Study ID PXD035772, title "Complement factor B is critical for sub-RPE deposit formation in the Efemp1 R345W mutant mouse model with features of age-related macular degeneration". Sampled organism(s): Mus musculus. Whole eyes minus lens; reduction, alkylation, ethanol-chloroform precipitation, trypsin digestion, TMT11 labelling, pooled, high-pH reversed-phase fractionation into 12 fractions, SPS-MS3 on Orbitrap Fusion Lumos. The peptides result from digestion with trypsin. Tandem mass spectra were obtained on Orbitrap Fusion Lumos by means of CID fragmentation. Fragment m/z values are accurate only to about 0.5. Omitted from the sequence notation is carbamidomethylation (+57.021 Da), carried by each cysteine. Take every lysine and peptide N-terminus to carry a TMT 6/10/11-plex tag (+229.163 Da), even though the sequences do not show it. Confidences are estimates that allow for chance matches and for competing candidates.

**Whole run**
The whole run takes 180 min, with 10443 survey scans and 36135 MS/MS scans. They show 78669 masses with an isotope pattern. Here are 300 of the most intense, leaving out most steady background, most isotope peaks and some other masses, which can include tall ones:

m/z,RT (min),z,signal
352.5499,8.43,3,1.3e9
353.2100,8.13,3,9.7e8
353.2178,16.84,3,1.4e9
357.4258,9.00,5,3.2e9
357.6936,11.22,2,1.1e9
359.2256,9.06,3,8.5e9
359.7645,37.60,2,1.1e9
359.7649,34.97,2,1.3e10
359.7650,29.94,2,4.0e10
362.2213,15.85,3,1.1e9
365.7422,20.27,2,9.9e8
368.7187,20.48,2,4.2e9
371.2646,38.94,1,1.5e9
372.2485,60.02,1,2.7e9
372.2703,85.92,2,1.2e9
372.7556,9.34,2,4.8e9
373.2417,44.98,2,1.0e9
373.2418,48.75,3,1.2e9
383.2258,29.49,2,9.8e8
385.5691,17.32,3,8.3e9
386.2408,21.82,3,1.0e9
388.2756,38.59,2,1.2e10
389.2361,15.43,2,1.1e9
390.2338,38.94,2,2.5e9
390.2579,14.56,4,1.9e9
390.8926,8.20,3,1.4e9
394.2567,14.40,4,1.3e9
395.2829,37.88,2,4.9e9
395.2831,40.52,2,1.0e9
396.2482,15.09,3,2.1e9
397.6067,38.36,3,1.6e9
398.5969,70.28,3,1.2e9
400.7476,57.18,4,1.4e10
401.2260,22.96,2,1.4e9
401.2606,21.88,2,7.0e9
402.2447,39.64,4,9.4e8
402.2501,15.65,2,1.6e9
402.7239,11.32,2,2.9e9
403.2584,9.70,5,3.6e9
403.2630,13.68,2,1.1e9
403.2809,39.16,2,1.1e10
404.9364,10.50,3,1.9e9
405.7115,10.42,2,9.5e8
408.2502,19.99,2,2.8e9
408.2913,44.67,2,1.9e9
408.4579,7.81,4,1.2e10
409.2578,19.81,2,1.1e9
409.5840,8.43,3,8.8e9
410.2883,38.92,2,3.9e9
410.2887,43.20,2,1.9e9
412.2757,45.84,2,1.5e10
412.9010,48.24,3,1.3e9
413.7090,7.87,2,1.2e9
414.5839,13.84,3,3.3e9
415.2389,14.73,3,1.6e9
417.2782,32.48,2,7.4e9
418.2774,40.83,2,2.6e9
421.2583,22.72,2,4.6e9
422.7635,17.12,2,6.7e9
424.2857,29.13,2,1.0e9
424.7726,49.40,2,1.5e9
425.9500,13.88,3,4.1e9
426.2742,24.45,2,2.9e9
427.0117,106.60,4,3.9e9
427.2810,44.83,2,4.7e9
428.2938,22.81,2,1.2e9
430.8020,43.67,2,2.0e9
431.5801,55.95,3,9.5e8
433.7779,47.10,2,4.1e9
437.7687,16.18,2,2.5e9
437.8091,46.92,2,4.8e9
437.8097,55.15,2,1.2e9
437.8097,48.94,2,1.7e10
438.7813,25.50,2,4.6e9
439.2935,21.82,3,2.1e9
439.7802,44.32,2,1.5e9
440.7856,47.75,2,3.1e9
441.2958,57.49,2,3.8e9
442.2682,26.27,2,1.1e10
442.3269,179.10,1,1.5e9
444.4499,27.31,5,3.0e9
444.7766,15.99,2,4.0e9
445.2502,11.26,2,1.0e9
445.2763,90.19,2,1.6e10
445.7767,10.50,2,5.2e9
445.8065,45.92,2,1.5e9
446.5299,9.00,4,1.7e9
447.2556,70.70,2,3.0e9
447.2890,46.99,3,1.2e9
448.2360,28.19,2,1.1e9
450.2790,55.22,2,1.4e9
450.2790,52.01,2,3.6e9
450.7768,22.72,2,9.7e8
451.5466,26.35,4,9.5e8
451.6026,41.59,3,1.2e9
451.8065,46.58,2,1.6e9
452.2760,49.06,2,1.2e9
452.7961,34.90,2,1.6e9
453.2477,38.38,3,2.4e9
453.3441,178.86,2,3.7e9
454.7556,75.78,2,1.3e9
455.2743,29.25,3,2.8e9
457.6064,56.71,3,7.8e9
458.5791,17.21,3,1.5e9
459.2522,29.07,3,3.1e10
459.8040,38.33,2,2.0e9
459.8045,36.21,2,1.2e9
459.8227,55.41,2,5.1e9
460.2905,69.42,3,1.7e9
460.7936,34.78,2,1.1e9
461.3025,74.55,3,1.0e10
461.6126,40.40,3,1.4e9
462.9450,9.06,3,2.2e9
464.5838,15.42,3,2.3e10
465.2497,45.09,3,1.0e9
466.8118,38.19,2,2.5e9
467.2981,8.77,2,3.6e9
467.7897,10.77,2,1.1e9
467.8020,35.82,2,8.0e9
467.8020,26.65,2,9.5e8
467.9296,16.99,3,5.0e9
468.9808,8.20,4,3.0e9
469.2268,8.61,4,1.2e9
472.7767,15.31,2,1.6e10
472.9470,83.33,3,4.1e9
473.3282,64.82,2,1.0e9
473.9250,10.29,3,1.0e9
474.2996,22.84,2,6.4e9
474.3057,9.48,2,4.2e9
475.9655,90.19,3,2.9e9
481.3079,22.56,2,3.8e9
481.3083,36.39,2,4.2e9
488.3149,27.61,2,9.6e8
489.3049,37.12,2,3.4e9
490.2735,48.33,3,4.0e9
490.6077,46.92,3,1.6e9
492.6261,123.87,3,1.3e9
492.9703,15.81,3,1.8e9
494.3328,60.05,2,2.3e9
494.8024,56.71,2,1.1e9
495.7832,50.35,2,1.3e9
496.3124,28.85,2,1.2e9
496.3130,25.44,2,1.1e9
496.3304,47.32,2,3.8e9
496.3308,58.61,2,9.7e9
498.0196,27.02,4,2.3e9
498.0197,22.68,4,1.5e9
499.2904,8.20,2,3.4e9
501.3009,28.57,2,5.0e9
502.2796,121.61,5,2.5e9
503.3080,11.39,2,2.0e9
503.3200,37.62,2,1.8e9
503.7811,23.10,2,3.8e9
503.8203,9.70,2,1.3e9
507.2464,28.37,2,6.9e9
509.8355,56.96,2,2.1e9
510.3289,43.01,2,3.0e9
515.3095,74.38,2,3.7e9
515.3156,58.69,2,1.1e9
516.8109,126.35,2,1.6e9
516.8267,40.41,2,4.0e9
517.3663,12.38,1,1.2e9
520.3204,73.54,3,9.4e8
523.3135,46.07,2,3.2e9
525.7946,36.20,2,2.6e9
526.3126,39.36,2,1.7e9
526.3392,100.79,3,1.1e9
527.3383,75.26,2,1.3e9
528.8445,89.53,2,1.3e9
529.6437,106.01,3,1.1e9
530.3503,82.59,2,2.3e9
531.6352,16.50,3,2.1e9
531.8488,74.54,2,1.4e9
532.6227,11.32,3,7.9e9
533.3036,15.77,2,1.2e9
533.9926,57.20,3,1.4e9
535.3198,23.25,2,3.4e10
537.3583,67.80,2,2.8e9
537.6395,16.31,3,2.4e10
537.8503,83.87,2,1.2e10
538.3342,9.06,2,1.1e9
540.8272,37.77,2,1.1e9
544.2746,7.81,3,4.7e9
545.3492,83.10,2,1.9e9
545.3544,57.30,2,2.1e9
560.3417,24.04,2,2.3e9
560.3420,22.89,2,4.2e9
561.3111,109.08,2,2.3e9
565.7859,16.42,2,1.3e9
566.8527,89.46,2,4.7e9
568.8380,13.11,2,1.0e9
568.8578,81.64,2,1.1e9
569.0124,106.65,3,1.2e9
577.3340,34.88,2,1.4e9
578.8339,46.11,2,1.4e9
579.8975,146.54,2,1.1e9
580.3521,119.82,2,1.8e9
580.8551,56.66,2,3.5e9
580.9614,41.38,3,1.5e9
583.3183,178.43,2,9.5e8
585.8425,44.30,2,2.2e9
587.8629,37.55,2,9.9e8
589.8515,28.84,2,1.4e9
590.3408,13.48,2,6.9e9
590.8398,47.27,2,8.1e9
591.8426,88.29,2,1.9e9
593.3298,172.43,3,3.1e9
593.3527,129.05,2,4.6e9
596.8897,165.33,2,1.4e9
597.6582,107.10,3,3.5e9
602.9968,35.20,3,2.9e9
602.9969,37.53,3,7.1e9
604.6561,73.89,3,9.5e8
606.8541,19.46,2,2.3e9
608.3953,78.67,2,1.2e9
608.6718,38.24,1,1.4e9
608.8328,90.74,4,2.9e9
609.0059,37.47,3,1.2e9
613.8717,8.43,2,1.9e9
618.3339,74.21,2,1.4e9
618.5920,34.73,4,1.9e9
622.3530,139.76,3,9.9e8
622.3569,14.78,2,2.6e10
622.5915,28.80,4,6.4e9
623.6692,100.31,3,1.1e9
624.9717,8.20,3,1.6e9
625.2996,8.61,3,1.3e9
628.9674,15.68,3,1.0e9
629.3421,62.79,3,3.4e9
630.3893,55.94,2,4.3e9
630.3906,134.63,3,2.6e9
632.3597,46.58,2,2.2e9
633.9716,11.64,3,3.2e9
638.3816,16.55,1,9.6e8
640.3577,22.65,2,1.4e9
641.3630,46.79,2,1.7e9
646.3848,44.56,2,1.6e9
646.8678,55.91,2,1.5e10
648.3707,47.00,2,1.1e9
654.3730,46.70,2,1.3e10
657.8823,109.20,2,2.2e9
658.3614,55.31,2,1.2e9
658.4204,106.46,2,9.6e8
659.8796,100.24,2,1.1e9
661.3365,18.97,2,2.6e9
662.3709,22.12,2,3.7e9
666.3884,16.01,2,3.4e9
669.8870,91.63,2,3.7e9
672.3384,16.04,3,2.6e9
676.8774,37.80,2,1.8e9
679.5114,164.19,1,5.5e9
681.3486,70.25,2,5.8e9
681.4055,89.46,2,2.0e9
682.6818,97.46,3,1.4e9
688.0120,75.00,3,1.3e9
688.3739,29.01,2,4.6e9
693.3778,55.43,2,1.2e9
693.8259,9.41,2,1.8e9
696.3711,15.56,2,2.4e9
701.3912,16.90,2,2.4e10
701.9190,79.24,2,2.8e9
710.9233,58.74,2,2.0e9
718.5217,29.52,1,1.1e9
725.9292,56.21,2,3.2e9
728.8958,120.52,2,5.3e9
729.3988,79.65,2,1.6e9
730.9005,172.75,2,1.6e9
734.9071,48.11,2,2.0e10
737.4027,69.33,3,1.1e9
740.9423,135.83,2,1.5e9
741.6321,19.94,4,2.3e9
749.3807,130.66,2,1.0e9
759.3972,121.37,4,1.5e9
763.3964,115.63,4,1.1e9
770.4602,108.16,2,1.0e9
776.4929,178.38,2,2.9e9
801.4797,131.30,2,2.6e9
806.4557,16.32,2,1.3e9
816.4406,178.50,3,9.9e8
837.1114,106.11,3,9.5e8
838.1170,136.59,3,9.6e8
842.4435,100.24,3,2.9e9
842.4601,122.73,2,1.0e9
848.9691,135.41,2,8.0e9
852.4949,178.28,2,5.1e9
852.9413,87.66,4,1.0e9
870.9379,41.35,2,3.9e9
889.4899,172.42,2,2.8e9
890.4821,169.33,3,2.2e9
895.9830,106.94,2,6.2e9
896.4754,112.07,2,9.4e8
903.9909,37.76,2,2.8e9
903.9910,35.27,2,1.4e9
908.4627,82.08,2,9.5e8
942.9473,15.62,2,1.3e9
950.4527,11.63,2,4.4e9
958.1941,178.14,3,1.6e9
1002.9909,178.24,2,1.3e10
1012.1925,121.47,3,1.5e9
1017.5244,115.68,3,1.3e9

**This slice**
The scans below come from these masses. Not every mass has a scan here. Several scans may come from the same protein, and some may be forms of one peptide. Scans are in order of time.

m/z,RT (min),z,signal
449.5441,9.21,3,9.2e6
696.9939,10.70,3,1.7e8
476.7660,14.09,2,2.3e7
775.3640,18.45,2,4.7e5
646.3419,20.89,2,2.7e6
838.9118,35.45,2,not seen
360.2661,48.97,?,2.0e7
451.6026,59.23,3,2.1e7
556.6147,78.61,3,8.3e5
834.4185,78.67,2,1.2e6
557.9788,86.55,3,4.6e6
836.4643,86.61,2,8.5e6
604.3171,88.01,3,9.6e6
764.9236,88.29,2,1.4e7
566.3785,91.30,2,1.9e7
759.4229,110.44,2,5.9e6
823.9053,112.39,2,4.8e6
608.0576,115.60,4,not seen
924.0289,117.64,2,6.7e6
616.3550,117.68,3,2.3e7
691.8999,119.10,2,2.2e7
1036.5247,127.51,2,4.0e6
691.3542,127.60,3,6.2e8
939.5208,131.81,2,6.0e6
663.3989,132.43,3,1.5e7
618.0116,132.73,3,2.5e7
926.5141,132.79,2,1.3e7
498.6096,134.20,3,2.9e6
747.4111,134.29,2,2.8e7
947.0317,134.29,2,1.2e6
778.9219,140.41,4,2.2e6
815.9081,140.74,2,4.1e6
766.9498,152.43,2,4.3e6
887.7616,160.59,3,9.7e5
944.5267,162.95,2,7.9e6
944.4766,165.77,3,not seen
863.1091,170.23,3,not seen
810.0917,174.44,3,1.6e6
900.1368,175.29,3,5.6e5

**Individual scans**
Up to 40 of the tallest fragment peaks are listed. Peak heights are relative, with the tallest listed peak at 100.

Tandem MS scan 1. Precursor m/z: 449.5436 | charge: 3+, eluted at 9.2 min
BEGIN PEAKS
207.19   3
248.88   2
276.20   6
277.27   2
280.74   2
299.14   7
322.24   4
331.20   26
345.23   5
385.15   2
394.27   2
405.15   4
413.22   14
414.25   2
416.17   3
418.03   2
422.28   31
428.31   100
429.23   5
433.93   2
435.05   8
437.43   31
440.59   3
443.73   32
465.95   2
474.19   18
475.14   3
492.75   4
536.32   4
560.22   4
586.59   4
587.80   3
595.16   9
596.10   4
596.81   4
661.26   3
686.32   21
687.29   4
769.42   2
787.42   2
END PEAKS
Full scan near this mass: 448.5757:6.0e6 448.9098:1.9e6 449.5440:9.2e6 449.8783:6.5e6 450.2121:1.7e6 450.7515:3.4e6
Proposed peptide: DEPDTM[+15.9949]HTR - very high
Identified fragments: 276.20: y2, 413.22: y3, 207.19: y3 2+, 560.22: y4, 280.74: y4 2+, 661.26: y5, 331.20: y5 2+, 437.43: y7 2+, 345.23: b1, 474.19: b2, 686.32: b4, 787.42: b5, 536.32: b7 2+, 428.31: y7-H2O 2+, 443.73: prec-H2O 3+, 414.25: y3 M+1, 475.14: b2 M+1, 687.29: b4 M+1

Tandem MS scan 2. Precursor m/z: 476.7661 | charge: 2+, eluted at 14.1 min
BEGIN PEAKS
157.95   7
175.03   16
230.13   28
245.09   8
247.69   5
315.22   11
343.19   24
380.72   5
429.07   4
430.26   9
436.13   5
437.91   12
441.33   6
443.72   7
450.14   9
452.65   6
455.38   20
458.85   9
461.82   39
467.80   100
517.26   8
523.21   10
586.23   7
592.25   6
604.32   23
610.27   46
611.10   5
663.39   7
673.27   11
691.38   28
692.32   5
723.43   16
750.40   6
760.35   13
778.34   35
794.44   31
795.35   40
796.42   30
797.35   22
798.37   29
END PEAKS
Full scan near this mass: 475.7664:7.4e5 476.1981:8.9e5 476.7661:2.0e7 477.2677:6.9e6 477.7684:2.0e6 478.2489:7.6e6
Proposed peptide: LSSSSSR - very high
Identified fragments: 175.03: y1, 436.13: y4, 523.21: y5, 610.27: y6, 343.19: b1, 430.26: b2, 517.26: b3, 604.32: b4, 691.38: b5, 778.34: b6, 245.09: y2-NH3, 592.25: y6-H2O, 586.23: b4-H2O, 673.27: b5-H2O, 760.35: b6-H2O, 315.22: a1, 663.39: a5, 750.40: a6, 467.80: prec-H2O 2+, 611.10: y6 M+1, 692.32: b5 M+1

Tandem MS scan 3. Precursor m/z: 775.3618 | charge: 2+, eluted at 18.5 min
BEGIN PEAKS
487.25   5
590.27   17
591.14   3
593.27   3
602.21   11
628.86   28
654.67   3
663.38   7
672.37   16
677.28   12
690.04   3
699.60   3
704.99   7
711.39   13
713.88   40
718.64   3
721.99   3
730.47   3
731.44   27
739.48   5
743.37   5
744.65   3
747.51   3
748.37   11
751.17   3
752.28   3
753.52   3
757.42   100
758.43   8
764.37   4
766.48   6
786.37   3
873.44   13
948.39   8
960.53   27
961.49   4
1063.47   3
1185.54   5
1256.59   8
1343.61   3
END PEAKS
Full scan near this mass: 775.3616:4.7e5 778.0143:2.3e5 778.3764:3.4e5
Proposed peptide: QEDPSSSPQASTS - very high
Identified fragments: 590.27: y6, 677.28: y7, 764.37: y8, 948.39: y10, 1063.47: y11, 487.25: b2, 602.21: b3, 786.37: b5, 873.44: b6, 960.53: b7, 1185.54: b9, 1256.59: b10, 1343.61: b11, 766.48: prec-H2O 2+, 591.14: y6 M+1, 961.49: b7 M+1

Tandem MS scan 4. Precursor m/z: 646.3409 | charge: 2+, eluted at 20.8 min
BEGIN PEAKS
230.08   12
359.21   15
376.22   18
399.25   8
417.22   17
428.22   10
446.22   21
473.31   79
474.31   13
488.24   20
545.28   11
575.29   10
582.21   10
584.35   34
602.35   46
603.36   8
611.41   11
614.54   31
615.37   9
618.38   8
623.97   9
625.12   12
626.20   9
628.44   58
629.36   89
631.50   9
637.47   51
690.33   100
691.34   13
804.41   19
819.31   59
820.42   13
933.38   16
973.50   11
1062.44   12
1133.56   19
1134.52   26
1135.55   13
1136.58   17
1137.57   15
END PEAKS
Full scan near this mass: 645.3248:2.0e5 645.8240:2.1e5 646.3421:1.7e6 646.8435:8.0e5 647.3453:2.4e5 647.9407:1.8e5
Proposed peptide: EESDEPK - very high
Identified fragments: 376.22: y1, 473.31: y2, 602.35: y3, 804.41: y5, 933.38: y6, 359.21: b1, 488.24: b2, 575.29: b3, 690.33: b4, 819.31: b5, 584.35: y3-H2O, 637.47: prec-H2O 2+, 474.31: y2 M+1, 603.36: y3 M+1, 691.34: b4 M+1, 820.42: b5 M+1

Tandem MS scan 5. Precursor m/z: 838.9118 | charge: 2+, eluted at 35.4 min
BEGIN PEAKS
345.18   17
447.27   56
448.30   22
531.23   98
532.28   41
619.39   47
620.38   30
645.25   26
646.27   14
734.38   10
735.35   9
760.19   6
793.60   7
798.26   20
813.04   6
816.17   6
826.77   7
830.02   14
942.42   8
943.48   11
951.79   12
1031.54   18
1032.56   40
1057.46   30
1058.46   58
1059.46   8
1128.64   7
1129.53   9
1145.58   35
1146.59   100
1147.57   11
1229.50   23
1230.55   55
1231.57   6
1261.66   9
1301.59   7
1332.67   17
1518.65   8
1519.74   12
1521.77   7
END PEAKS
Proposed peptide: not identified

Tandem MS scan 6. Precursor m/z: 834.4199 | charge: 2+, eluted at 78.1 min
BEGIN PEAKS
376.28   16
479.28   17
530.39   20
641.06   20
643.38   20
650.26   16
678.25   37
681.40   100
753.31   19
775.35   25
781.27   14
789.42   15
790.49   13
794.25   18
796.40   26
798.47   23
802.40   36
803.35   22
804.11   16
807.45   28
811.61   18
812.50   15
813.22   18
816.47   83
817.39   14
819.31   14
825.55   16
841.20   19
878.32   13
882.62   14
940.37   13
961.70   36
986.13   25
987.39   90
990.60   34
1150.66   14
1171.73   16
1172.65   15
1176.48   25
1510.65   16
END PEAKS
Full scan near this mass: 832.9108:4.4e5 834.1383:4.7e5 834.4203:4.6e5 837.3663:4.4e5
Proposed peptide: CQCPPN[+0.9840]FTGK - very high
Identified fragments: 376.28: y1, 681.40: y4, 796.40: y5, 990.60: y7, 1150.66: y8, 678.25: b3, 775.35: b4, 987.39: b6, 650.26: a3, 825.55: prec-H2O 2+

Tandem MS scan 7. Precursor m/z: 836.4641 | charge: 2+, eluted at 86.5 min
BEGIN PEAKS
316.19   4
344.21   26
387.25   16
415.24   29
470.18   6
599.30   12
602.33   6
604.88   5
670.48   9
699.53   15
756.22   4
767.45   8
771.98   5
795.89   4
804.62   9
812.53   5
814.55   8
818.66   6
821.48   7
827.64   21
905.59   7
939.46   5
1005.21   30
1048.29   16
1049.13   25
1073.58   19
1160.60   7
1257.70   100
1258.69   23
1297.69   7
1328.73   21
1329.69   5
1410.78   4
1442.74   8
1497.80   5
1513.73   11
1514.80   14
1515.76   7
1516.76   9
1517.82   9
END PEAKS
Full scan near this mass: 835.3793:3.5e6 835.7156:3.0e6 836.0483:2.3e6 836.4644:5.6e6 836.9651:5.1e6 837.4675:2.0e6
Proposed peptide: NAPSPAATSSLAISR - very high
Identified fragments: 905.59: y9, 1073.58: y11, 1160.60: y12, 1257.70: y13, 1328.73: y14, 344.21: b1, 415.24: b2, 599.30: b4, 767.45: b6, 939.46: b8, 1297.69: b12, 1410.78: b13, 1497.80: b14, 821.48: b7-NH3, 316.19: a1, 387.25: a2, 827.64: prec-H2O 2+, 1258.69: y13 M+1, 1329.69: y14 M+1

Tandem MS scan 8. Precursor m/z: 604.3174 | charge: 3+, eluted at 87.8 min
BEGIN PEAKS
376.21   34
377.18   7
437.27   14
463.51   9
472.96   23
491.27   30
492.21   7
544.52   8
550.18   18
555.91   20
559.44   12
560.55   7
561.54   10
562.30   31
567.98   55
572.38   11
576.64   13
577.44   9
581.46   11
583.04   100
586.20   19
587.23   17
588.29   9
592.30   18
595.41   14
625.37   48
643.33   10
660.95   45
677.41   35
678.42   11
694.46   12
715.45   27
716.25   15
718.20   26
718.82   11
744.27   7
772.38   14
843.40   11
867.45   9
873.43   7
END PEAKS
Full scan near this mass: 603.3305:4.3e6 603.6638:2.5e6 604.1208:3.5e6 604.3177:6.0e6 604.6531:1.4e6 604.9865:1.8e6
Proposed peptide: HLYTEAW[+3.9949]DADK - high
Identified fragments: 376.21: y1, 491.27: y2, 562.30: y3, 677.41: y4, 867.45: y5, 643.33: b3, 744.27: b4, 873.43: b5, 437.27: b5 2+, 472.96: b6 2+, 567.98: b7 2+, 625.37: b8 2+, 660.95: b9 2+, 718.20: b10 2+, 377.18: y1 M+1, 492.21: y2 M+1, 678.42: y4 M+1

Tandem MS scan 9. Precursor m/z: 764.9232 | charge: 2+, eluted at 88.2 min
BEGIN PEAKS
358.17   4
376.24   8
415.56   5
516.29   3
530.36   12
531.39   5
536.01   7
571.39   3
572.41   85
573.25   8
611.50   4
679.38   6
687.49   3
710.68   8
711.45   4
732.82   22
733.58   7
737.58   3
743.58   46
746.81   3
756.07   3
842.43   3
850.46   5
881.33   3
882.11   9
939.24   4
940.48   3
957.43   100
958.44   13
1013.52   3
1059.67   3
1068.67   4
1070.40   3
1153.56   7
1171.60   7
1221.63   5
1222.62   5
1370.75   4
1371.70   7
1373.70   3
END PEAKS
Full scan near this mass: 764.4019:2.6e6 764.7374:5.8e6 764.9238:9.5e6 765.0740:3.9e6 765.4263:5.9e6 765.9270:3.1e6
Proposed peptide: QGTYYDPVK - very high
Identified fragments: 376.24: y1, 572.41: y3, 687.49: y4, 850.46: y5, 1013.52: y6, 1171.60: y8, 358.17: b1, 516.29: b3, 679.38: b4, 842.43: b5, 957.43: b6, 756.07: prec-H2O 2+, 573.25: y3 M+1, 958.44: b6 M+1

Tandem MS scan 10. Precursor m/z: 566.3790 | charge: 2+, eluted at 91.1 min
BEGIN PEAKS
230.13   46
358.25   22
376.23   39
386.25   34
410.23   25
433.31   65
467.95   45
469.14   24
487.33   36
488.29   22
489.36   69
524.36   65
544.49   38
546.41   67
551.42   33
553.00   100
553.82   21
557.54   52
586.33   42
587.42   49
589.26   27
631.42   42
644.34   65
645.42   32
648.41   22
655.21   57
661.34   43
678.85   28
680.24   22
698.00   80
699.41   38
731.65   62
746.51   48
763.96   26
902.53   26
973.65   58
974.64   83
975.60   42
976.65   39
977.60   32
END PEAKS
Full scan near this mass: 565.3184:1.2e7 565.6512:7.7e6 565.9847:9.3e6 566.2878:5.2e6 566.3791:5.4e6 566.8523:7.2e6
Proposed peptide: GVTVIGK - very high
Identified fragments: 376.23: y1, 433.31: y2, 546.41: y3, 645.42: y4, 746.51: y5, 386.25: b2, 487.33: b3, 586.33: b4, 699.41: b5, 358.25: a2 or y1-H2O, 557.54: prec-H2O 2+

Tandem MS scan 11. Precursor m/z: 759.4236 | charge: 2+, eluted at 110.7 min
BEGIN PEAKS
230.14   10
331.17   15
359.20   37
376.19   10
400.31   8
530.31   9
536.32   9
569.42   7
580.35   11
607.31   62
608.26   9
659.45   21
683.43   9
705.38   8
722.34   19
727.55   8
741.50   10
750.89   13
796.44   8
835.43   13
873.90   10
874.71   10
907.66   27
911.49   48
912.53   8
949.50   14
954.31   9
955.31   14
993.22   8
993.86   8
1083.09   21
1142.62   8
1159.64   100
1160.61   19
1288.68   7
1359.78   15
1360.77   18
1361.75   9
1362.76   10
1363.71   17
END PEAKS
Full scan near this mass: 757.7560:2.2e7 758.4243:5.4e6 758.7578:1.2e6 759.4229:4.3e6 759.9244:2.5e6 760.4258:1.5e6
Proposed peptide: EPLNLDACK - very high
Identified fragments: 376.19: y1, 536.32: y2, 607.31: y3, 722.34: y4, 835.43: y5, 949.50: y6, 1159.64: y8, 580.35: y8 2+, 359.20: b1, 569.42: b3, 683.43: b4, 796.44: b5, 911.49: b6, 705.38: y4-NH3, 331.17: a1, 608.26: y3 M+1, 912.53: b6 M+1, 1160.61: y8 M+1

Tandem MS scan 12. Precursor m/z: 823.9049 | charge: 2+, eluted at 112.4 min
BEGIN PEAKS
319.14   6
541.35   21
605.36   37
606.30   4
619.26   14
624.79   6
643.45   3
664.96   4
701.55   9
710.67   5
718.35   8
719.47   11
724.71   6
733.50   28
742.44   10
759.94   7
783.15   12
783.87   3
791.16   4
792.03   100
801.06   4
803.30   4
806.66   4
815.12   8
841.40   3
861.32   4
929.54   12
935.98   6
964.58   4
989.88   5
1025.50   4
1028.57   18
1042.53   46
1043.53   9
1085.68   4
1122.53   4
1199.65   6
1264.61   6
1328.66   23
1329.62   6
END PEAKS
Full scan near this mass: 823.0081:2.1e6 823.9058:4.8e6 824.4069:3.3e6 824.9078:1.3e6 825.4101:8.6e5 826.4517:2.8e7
Proposed peptide: IM[+15.9949]DPNIVGNEHY - very high
Identified fragments: 319.14: y2, 619.26: y5, 718.35: y6, 1042.53: y9, 605.36: b3, 929.54: b6, 1028.57: b7, 1085.68: b8, 1199.65: b9, 1328.66: b10, 733.50: b11 2+, 1025.50: y9-NH3, 815.12: prec-H2O 2+, 606.30: b3 M+1, 1043.53: y9 M+1, 1329.62: b10 M+1

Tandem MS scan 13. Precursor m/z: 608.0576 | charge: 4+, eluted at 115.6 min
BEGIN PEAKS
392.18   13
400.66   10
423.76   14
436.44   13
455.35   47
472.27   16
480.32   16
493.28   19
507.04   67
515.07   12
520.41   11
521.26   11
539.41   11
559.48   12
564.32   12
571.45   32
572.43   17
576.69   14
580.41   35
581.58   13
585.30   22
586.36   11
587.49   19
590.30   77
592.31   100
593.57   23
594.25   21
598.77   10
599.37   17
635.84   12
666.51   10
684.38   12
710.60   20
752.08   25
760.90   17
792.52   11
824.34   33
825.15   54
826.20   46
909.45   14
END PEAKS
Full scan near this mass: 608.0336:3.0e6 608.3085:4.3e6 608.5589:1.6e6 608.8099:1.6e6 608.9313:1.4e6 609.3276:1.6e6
Proposed peptide: M[+15.9949]QGHM[+15.9949]ISLPYTPQVLHCR - very high
Identified fragments: 472.27: y3, 585.30: y4, 684.38: y5, 909.45: y7, 455.35: y7 2+, 587.49: y9 2+, 635.84: y10 2+, 792.52: y13 2+, 423.76: b5 2+, 480.32: b6 2+, 580.41: b8 2+, 710.60: b10 2+, 760.90: b11 2+, 586.36: y4 M+1

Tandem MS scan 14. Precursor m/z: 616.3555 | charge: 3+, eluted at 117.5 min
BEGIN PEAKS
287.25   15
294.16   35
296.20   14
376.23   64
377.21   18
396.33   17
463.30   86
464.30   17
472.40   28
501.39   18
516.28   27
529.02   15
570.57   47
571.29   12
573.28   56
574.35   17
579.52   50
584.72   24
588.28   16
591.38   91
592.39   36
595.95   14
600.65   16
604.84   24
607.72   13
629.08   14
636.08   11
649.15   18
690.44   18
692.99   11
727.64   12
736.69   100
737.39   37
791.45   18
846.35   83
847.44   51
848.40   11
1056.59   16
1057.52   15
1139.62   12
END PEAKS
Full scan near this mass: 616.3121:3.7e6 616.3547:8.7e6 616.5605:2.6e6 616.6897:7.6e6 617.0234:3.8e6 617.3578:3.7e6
Proposed peptide: TSIEDAPITVQSK - very high
Identified fragments: 376.23: y1, 463.30: y2, 591.38: y3, 296.20: y3 2+, 690.44: y4, 791.45: y5, 396.33: y5 2+, 501.39: y7 2+, 846.35: b6, 472.40: b7 2+, 1056.59: b8, 529.02: b8 2+, 579.52: b9 2+, 629.08: b10 2+, 692.99: b11 2+, 736.69: b12 2+, 1139.62: b9-H2O, 570.57: b9-H2O 2+, 377.21: y1 M+1, 464.30: y2 M+1, 592.39: y3 M+1, 847.44: b6 M+1

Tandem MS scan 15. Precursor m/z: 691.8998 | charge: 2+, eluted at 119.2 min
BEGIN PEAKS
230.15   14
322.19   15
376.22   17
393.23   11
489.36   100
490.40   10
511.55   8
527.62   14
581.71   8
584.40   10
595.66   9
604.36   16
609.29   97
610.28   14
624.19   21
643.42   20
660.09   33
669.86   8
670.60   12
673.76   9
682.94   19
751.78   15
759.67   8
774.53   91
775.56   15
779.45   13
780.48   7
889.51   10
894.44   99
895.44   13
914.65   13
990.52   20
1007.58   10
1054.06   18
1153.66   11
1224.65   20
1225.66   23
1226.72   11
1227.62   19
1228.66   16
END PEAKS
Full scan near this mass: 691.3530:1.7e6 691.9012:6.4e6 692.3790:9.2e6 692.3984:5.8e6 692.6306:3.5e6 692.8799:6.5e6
Proposed peptide: YTDGIDLK - very high
Identified fragments: 376.22: y1, 489.36: y2, 604.36: y3, 774.53: y5, 889.51: y6, 990.52: y7, 393.23: b1, 609.29: b3, 779.45: b5, 894.44: b6, 1007.58: b7, 682.94: prec-H2O 2+, 490.40: y2 M+1, 610.28: b3 M+1, 775.56: y5 M+1, 780.48: b5 M+1, 895.44: b6 M+1

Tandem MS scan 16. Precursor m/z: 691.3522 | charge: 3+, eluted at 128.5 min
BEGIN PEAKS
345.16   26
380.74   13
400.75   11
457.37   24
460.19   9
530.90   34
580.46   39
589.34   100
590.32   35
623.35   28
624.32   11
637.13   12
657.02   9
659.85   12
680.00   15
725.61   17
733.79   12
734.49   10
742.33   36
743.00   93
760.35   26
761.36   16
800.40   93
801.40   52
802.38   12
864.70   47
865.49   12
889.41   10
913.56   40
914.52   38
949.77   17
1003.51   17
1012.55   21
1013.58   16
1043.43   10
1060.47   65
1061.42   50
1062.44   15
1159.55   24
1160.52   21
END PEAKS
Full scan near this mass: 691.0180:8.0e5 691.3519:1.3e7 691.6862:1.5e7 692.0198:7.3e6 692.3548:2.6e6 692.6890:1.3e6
Proposed peptide: IMDPNIVGNEHYDVAR - very high
Identified fragments: 345.16: y3, 460.19: y4, 623.35: y5, 760.35: y6, 380.74: y6 2+, 889.41: y7, 1003.51: y8, 1060.47: y9, 530.90: y9 2+, 1159.55: y10, 580.46: y10 2+, 637.13: y11 2+, 742.33: y13 2+, 589.34: b3, 800.40: b5, 400.75: b5 2+, 913.56: b6, 1012.55: b7, 657.02: b10 2+, 725.61: b11 2+, 864.70: b13 2+, 949.77: b15 2+, 1043.43: y9-NH3, 590.32: b3 M+1, 624.32: y5 M+1, 761.36: y6 M+1, 801.40: b5 M+1, 1013.58: b7 M+1, 1061.42: y9 M+1, 1160.52: y10 M+1

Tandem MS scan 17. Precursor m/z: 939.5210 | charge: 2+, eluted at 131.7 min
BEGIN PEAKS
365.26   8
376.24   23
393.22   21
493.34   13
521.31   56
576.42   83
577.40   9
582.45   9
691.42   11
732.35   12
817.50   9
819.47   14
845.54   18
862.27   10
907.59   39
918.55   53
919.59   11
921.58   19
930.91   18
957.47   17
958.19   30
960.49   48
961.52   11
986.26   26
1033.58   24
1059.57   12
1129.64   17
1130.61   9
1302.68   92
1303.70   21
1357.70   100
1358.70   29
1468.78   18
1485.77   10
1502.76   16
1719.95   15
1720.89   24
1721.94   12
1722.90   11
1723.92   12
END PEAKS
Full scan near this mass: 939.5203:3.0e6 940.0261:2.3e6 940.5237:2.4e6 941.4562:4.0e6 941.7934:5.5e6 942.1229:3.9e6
Proposed peptide: YQPNIDVQDSIK - very high
Identified fragments: 376.24: y1, 576.42: y3, 691.42: y4, 819.47: y5, 918.55: y6, 1033.58: y7, 1357.70: y10, 1485.77: y11, 393.22: b1, 521.31: b2, 732.35: b4, 845.54: b5, 960.49: b6, 1059.57: b7, 1302.68: b9, 1502.76: b11, 1129.64: y8-NH3, 1468.78: y11-NH3, 365.26: a1, 493.34: a2, 817.50: a5, 577.40: y3 M+1, 919.59: y6 M+1, 961.52: b6 M+1, 1130.61: y8-NH3 M+1, 1303.70: b9 M+1, 1358.70: y10 M+1

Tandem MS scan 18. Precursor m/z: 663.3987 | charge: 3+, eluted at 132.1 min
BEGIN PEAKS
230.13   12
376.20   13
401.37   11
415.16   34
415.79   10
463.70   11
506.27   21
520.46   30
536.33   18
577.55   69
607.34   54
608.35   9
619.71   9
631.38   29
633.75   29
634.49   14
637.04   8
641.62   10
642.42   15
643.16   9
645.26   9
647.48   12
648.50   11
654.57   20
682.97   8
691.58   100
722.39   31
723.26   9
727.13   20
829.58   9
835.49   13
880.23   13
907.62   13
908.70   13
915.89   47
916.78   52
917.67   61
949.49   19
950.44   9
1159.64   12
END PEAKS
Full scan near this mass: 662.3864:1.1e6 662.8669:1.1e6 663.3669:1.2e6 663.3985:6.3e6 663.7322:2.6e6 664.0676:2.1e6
Against scan 11, this peptide measures about 470.34 Da heavier. The peaks in common include scan 11's y1, y2, y3, y4, y5, y6 and y8. Shifted by that mass: that scan's b1 to 829.58 (b3 here).
Proposed peptide: LKEPLNLDACK - very high
Identified fragments: 376.20: y1, 536.33: y2, 607.34: y3, 722.39: y4, 835.49: y5, 949.49: y6, 1159.64: y8, 645.26: y9 2+, 829.58: b3, 415.16: b3 2+, 520.46: b5 2+, 577.55: b6 2+, 691.58: b8 2+, 727.13: b9 2+, 608.35: y3 M+1, 723.26: y4 M+1, 950.44: y6 M+1

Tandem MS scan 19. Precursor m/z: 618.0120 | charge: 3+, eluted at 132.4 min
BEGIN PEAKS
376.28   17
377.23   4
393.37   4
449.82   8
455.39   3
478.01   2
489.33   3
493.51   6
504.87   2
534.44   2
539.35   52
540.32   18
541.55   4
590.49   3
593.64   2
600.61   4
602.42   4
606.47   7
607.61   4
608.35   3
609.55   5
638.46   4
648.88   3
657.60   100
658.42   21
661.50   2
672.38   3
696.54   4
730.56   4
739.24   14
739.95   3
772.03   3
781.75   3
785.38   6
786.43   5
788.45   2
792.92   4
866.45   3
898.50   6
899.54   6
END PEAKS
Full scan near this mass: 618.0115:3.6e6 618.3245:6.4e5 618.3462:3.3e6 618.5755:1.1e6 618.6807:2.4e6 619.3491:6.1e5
Proposed peptide: NAQEILSDNVYK - very high
Identified fragments: 376.28: y1, 539.35: y2, 638.46: y3, 534.44: y7 2+, 672.38: b4, 785.38: b5, 898.50: b6, 449.82: b6 2+, 657.60: b10 2+, 739.24: b11 2+, 377.23: y1 M+1, 540.32: y2 M+1

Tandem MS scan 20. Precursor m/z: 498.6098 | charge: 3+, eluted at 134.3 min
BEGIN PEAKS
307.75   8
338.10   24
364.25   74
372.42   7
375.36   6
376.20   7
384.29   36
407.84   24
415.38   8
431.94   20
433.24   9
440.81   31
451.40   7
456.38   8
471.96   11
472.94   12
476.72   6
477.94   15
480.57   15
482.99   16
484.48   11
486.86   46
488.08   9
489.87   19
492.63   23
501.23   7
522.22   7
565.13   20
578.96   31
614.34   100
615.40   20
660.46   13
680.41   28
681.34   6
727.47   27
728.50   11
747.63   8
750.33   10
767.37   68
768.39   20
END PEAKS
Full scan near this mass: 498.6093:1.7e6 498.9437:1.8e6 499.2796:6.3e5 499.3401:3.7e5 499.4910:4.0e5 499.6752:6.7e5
Proposed peptide: AAEILSDNIYR - very high
Identified fragments: 338.10: y2, 451.40: y3, 680.41: y5, 767.37: y6, 384.29: y6 2+, 440.81: y7 2+, 372.42: b2, 501.23: b3, 614.34: b4, 727.47: b5, 364.25: b5 2+, 407.84: b6 2+, 522.22: b8 2+, 578.96: b9 2+, 660.46: b10 2+, 433.24: y3-H2O, 750.33: y6-NH3, 375.36: y6-H2O 2+, 456.38: b7-H2O 2+, 492.63: prec-H2O 3+, 615.40: b4 M+1, 681.34: y5 M+1, 728.50: b5 M+1, 768.39: y6 M+1

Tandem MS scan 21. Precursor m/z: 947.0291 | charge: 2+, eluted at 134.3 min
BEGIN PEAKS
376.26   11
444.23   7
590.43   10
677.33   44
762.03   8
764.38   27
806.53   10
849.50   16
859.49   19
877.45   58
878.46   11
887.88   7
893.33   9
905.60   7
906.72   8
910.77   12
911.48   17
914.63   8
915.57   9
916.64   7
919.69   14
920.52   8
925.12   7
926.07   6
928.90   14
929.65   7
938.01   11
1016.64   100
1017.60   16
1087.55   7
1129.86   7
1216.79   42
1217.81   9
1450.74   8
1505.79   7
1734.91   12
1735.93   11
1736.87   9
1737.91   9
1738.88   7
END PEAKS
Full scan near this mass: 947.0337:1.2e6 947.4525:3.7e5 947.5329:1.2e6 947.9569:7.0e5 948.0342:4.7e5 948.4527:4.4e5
Proposed peptide: SASSDSIPLSETLK - very high
Identified fragments: 376.26: y1, 590.43: y3, 806.53: y5, 919.69: y6, 1016.64: y7, 1129.86: y8, 1216.79: y9, 1505.79: y12, 677.33: b5, 764.38: b6, 877.45: b7, 1087.55: b9, 859.49: b7-H2O, 849.50: a7, 938.01: prec-H2O 2+, 878.46: b7 M+1, 920.52: y6 M+1, 1017.60: y7 M+1, 1217.81: y9 M+1

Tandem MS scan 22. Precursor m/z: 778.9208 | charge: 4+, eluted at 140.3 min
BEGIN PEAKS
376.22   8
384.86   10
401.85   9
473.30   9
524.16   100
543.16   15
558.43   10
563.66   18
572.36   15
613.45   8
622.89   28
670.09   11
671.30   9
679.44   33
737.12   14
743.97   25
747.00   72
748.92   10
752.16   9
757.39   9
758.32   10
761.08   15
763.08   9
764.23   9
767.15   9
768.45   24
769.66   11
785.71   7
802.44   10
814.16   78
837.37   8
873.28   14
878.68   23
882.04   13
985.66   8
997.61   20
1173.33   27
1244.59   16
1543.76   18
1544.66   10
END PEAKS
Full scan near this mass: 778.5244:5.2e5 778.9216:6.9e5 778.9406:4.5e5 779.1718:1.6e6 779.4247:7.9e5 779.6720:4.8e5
Proposed peptide: LQAADEEEELEGPPSYKPPTPK - very high
Identified fragments: 376.22: y1, 473.30: y2, 768.45: y5, 384.86: y5 2+, 563.66: y6 2+, 737.12: y9 2+, 785.71: y10 2+, 814.16: y11 2+, 543.16: y11 3+, 878.68: y12 2+, 613.45: b4, 558.43: b8 2+, 1244.59: b9, 622.89: b9 2+, 679.44: b10 2+, 743.97: b11 2+, 1543.76: b12, 1173.33: b17 2+, 747.00: y16-H2O 3+, 985.66: b16-H2O 2+, 1544.66: b12 M+1

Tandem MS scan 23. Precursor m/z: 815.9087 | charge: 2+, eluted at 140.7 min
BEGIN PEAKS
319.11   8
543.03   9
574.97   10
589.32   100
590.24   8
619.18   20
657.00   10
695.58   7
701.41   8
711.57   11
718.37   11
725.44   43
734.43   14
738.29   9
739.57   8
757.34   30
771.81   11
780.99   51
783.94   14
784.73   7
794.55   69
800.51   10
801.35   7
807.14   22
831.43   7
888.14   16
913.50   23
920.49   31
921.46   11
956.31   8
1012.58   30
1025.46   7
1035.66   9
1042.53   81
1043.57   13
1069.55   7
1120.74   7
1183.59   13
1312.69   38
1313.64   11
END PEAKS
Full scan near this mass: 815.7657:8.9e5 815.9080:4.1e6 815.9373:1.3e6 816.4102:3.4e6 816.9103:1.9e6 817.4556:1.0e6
Compared with scan 12, this peptide measures about 15.99 Da lighter. Shared peaks include that scan's y2, y5, y6 and y9. Shifted by that mass: that scan's b3 to 589.32, b6 to 913.50, b7 to 1012.58, b8 to 1069.55, b9 to 1183.59.
Proposed peptide: IMDPNIVGNEHY - very high
Identified fragments: 319.11: y2, 619.18: y5, 718.37: y6, 831.43: y7, 1042.53: y9, 589.32: b3, 800.51: b5, 913.50: b6, 1012.58: b7, 1069.55: b8, 1183.59: b9, 1312.69: b10, 725.44: b11 2+, 701.41: y6-NH3, 1025.46: y9-NH3, 807.14: prec-H2O 2+, 590.24: b3 M+1, 1043.57: y9 M+1, 1313.64: b10 M+1

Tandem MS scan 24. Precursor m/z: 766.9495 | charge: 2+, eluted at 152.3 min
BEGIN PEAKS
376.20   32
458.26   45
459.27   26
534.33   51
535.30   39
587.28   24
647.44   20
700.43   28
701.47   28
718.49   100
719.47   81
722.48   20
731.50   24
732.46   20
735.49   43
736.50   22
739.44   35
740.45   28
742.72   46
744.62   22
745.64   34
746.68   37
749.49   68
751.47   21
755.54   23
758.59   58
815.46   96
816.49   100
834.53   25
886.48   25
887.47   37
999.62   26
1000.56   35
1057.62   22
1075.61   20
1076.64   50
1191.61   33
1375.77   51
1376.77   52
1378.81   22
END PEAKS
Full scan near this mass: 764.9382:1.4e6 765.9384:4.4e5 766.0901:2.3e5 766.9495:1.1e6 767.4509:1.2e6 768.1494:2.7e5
Proposed peptide: IDEIDAIGTK - low; IDELDAIGTK - low
Identified fragments (top candidate): 376.20: y1, 534.33: y3, 647.44: y4, 718.49: y5, 1075.61: y8, 458.26: b2, 587.28: b3, 700.43: b4, 815.46: b5, 886.48: b6, 999.62: b7, 701.47: y5-NH3, 1057.62: y8-H2O

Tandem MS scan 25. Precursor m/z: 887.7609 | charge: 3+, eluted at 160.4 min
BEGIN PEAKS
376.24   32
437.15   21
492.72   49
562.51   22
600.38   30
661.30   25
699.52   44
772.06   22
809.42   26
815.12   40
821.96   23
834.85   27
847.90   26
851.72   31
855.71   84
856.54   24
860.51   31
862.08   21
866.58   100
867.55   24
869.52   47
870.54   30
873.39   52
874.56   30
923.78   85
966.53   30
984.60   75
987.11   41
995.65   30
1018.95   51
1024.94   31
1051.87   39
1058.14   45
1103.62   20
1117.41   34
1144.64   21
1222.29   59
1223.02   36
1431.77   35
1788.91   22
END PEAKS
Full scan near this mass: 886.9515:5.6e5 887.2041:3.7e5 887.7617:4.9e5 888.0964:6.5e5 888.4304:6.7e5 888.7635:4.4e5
Relative to scan 1, this peptide measures about 1314.65 Da heavier. Shared peaks include that scan's y5 and y7 2+. Shifted by that mass: that scan's b2 to 1788.91 (b15 here).
Proposed peptide: IGSIVGEVCATDLDEPDTM[+15.9949]HTR - high
Identified fragments: 661.30: y5, 873.39: y7, 437.15: y7 2+, 1117.41: y9, 600.38: b4, 699.52: b5, 984.60: b8, 1144.64: b9, 1431.77: b12, 1788.91: b15, 1051.87: b18 2+, 874.56: y7 M+1

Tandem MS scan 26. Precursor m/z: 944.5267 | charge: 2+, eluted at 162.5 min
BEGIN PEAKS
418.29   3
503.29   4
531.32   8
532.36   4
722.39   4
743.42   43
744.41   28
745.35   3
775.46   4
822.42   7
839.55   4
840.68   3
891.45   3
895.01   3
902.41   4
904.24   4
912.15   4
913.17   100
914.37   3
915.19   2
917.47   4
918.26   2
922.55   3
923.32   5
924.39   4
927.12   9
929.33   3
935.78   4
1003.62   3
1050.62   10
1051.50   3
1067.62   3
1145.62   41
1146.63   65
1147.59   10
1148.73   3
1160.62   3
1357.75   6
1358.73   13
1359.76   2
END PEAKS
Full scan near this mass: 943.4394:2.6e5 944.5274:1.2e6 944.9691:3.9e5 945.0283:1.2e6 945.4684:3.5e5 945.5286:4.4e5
Proposed peptide: TSLPDPPEVEFAK - low
Identified fragments: 1145.62: y8, 1357.75: y10, 418.29: b2, 531.32: b3, 743.42: b5, 503.29: a3, 532.36: b3 M+1

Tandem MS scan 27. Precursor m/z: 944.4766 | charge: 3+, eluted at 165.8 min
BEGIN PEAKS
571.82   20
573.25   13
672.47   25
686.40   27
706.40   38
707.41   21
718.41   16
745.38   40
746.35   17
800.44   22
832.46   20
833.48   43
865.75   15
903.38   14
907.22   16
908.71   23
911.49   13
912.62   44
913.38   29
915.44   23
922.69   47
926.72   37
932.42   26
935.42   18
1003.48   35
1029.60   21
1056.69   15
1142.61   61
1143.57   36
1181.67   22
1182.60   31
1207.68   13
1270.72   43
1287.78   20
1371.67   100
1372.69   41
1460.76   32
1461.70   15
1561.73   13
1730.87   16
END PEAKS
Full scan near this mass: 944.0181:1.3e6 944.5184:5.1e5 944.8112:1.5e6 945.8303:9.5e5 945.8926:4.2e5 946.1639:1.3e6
Proposed peptide: ETLVQDNIQW[+3.9949]PTGLAVDYHNER - high
Identified fragments: 718.41: y5, 833.48: y6, 932.42: y7, 1003.48: y8, 1371.67: y12, 686.40: y12 2+, 1561.73: y13, 573.25: b3, 672.47: b4, 800.44: b5, 1029.60: b7, 1142.61: b8, 571.82: b8 2+, 1270.72: b9, 1460.76: b10, 1207.68: b19 2+, 915.44: b6 or y7-NH3, 1143.57: b8 M+1, 1372.69: y12 M+1, 1461.70: b10 M+1

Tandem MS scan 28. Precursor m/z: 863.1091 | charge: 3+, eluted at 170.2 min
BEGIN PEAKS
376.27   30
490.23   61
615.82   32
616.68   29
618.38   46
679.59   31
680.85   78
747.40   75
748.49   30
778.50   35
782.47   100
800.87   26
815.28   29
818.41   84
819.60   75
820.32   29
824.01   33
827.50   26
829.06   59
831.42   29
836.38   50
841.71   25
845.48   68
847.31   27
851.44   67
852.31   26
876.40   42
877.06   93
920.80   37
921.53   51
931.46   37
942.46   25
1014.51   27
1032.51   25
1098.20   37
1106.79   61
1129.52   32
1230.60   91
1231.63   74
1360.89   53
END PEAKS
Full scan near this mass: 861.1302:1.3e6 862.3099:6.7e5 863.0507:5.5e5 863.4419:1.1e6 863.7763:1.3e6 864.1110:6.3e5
Proposed peptide: GIGCYAYDTPDLTLAEQNK - very high
Identified fragments: 376.27: y1, 490.23: y2, 618.38: y3, 747.40: y4, 818.41: y5, 931.46: y6, 1032.51: y7, 679.59: y10 2+, 851.44: b6, 1014.51: b7, 1129.52: b8, 1230.60: b9, 615.82: b9 2+, 778.50: b12 2+, 829.06: b13 2+, 920.80: b15 2+, 1106.79: b18 2+, 876.40: b14-H2O 2+, 820.32: b13-H2O 2+ or b13-NH3 2+, 748.49: y4 M+1, 852.31: b6 M+1, 1231.63: b9 M+1

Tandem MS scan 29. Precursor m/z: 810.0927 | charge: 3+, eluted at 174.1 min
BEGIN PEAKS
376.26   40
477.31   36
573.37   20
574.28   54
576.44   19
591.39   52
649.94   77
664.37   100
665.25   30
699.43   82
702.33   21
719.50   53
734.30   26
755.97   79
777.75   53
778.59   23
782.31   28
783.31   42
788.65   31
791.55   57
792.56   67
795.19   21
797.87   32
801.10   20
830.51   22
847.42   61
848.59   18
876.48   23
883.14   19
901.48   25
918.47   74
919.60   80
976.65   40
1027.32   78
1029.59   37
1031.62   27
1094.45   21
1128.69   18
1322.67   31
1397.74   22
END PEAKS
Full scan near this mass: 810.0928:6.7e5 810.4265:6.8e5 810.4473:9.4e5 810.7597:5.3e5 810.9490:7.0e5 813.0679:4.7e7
Proposed peptide: FTSVPDSMGM[+15.9949]VLAQQNTK - high; FTSVPDSM[+15.9949]GMVLAQQNTK - very low
Identified fragments (top candidate): 376.26: y1, 477.31: y2, 591.39: y3, 719.50: y4, 847.42: y5, 918.47: y6, 1031.62: y7, 883.14: y14 2+, 664.37: b4, 876.48: b6, 1094.45: b8, 576.44: b9 2+, 649.94: b10 2+, 1397.74: b11, 699.43: b11 2+, 755.97: b12 2+, 791.55: b13 2+, 919.60: b15 2+, 976.65: b16 2+, 1027.32: b17 2+, 573.37: y3-H2O, 574.28: y3-NH3, 702.33: y4-NH3, 830.51: y5-NH3, 901.48: y6-NH3, 782.31: b13-H2O 2+, 665.25: b4 M+1, 848.59: y5 M+1

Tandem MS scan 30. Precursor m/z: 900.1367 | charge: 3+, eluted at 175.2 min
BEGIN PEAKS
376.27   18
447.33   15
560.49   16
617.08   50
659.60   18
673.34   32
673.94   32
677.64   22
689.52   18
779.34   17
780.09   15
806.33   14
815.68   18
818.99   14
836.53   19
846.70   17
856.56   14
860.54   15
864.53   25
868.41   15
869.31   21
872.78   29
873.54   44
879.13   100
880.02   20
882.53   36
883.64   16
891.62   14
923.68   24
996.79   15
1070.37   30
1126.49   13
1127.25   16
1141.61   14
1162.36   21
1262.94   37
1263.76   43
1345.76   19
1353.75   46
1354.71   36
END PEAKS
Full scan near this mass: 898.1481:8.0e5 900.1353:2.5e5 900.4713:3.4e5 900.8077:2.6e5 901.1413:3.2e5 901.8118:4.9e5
Proposed peptide: NIIHTYNM[+15.9949]LPDAM[+15.9949]SFELAK - very high
Identified fragments: 376.27: y1, 447.33: y2, 560.49: y3, 689.52: y4, 836.53: y5, 923.68: y6, 1141.61: y8, 1353.75: y10, 677.64: y10 2+, 864.53: y13 2+, 617.08: b8 2+, 1345.76: b9, 673.34: b9 2+, 779.34: b11 2+, 1070.37: b16 2+, 1126.49: b17 2+, 1162.36: b18 2+, 996.79: y15 2+ or b15-H2O 2+, 1354.71: y10 M+1

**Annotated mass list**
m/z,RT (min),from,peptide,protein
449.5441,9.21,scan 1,DEPDTM[+15.9949]HTR,Dsc2 (or a close relative)
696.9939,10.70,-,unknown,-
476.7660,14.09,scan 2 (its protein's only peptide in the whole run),LSSSSSR,Cfap97 (or a close relative) (rests on one peptide)
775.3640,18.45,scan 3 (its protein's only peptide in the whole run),QEDPSSSPQASTS,Slc19a2 (rests on one peptide)
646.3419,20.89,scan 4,EESDEPK,Gnl3
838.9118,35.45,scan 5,unknown,-
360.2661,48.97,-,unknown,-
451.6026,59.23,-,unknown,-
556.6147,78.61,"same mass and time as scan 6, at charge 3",CQCPPN[+0.9840]FTGK,Ltbp1
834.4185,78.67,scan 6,CQCPPN[+0.9840]FTGK,Ltbp1
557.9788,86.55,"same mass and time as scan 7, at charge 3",NAPSPAATSSLAISR,L2hgdh
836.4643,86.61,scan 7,NAPSPAATSSLAISR,L2hgdh
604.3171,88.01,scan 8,HLYTEAW[+3.9949]DADK,Neb
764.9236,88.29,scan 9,QGTYYDPVK,Ltbp1
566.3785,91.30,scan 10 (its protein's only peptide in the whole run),GVTVIGK,Trappc13 (rests on one peptide)
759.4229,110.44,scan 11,EPLNLDACK,Upk1b
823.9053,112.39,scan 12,IM[+15.9949]DPNIVGNEHY,Atp5f1b
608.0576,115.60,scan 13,M[+15.9949]QGHM[+15.9949]ISLPYTPQVLHCR,Neb
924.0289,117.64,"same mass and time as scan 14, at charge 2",TSIEDAPITVQSK,Neb
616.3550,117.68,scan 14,TSIEDAPITVQSK,Neb
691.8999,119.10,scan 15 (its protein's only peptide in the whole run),YTDGIDLK,Col6a5 (rests on one peptide)
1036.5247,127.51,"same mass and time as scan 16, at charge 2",IMDPNIVGNEHYDVAR,Atp5f1b
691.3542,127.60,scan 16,IMDPNIVGNEHYDVAR,Atp5f1b
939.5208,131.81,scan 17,YQPNIDVQDSIK,Cd109
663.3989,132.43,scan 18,LKEPLNLDACK,Upk1b
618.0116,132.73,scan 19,NAQEILSDNVYK,Neb
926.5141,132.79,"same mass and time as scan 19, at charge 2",NAQEILSDNVYK,Neb
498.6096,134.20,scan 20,AAEILSDNIYR,Neb
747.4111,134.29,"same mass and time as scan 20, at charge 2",AAEILSDNIYR,Neb
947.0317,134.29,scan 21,SASSDSIPLSETLK,Cd109
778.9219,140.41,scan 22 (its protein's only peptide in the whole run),LQAADEEEELEGPPSYKPPTPK,Nectin2 (rests on one peptide)
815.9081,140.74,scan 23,IMDPNIVGNEHY,Atp5f1b
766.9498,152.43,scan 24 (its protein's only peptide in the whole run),IDEIDAIGTK (I or L uncertain),Psmc1 (or a close relative) (rests on one peptide)
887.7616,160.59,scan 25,IGSIVGEVCATDLDEPDTM[+15.9949]HTR,Dsc2
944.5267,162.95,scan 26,TSLPDPPEVEFAK (only a guess),"Neb, if the peptide is right"
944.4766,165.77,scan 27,ETLVQDNIQW[+3.9949]PTGLAVDYHNER,Lrp1
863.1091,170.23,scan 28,GIGCYAYDTPDLTLAEQNK,Neb
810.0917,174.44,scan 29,FTSVPDSMGM[+15.9949]VLAQQNTK (site uncertain),Neb
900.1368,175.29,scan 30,NIIHTYNM[+15.9949]LPDAM[+15.9949]SFELAK,Neb

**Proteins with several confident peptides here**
- Scans 1 and 25: 2 peptides of Desmocollin-2 (Dsc2, P55292). These scans cover residues 258-279 of its 902 residues. 1 of the peptides could also come from a close relative.
- Scans 6 and 9: 2 peptides of Latent-transforming growth factor beta-binding protein 1 (Ltbp1, Q8CG19). These scans cover residues 411-420 and 1445-1453 of its 1712 residues.
- Scans 8, 13, 14, 19, 20, 28, 29 and 30: 8 peptides of Nebulin (Neb, A0A571BF58). These scans cover residues 989-1001, 1476-1493, 1890-1908, 3162-3172, 3931-3941, 5313-5324, 5787-5804 and 6069-6087 of its 7523 residues. Scan 26 may belong here too.
- Scans 11 and 18: 2 peptides of Uroplakin-1b (Upk1b, Q9Z2C6). These scans cover residues 196-206 of its 260 residues.
- Scans 12, 16 and 23: 2 peptides of ATP synthase F(1) complex catalytic subunit beta, mitochondrial (Atp5f1b, P56480). These scans cover residues 407-422 of its 529 residues.
- Scans 17 and 21: 2 peptides of CD109 antigen (Cd109, Q8R422). These scans cover residues 1064-1075 and 1325-1338 of its 1442 residues.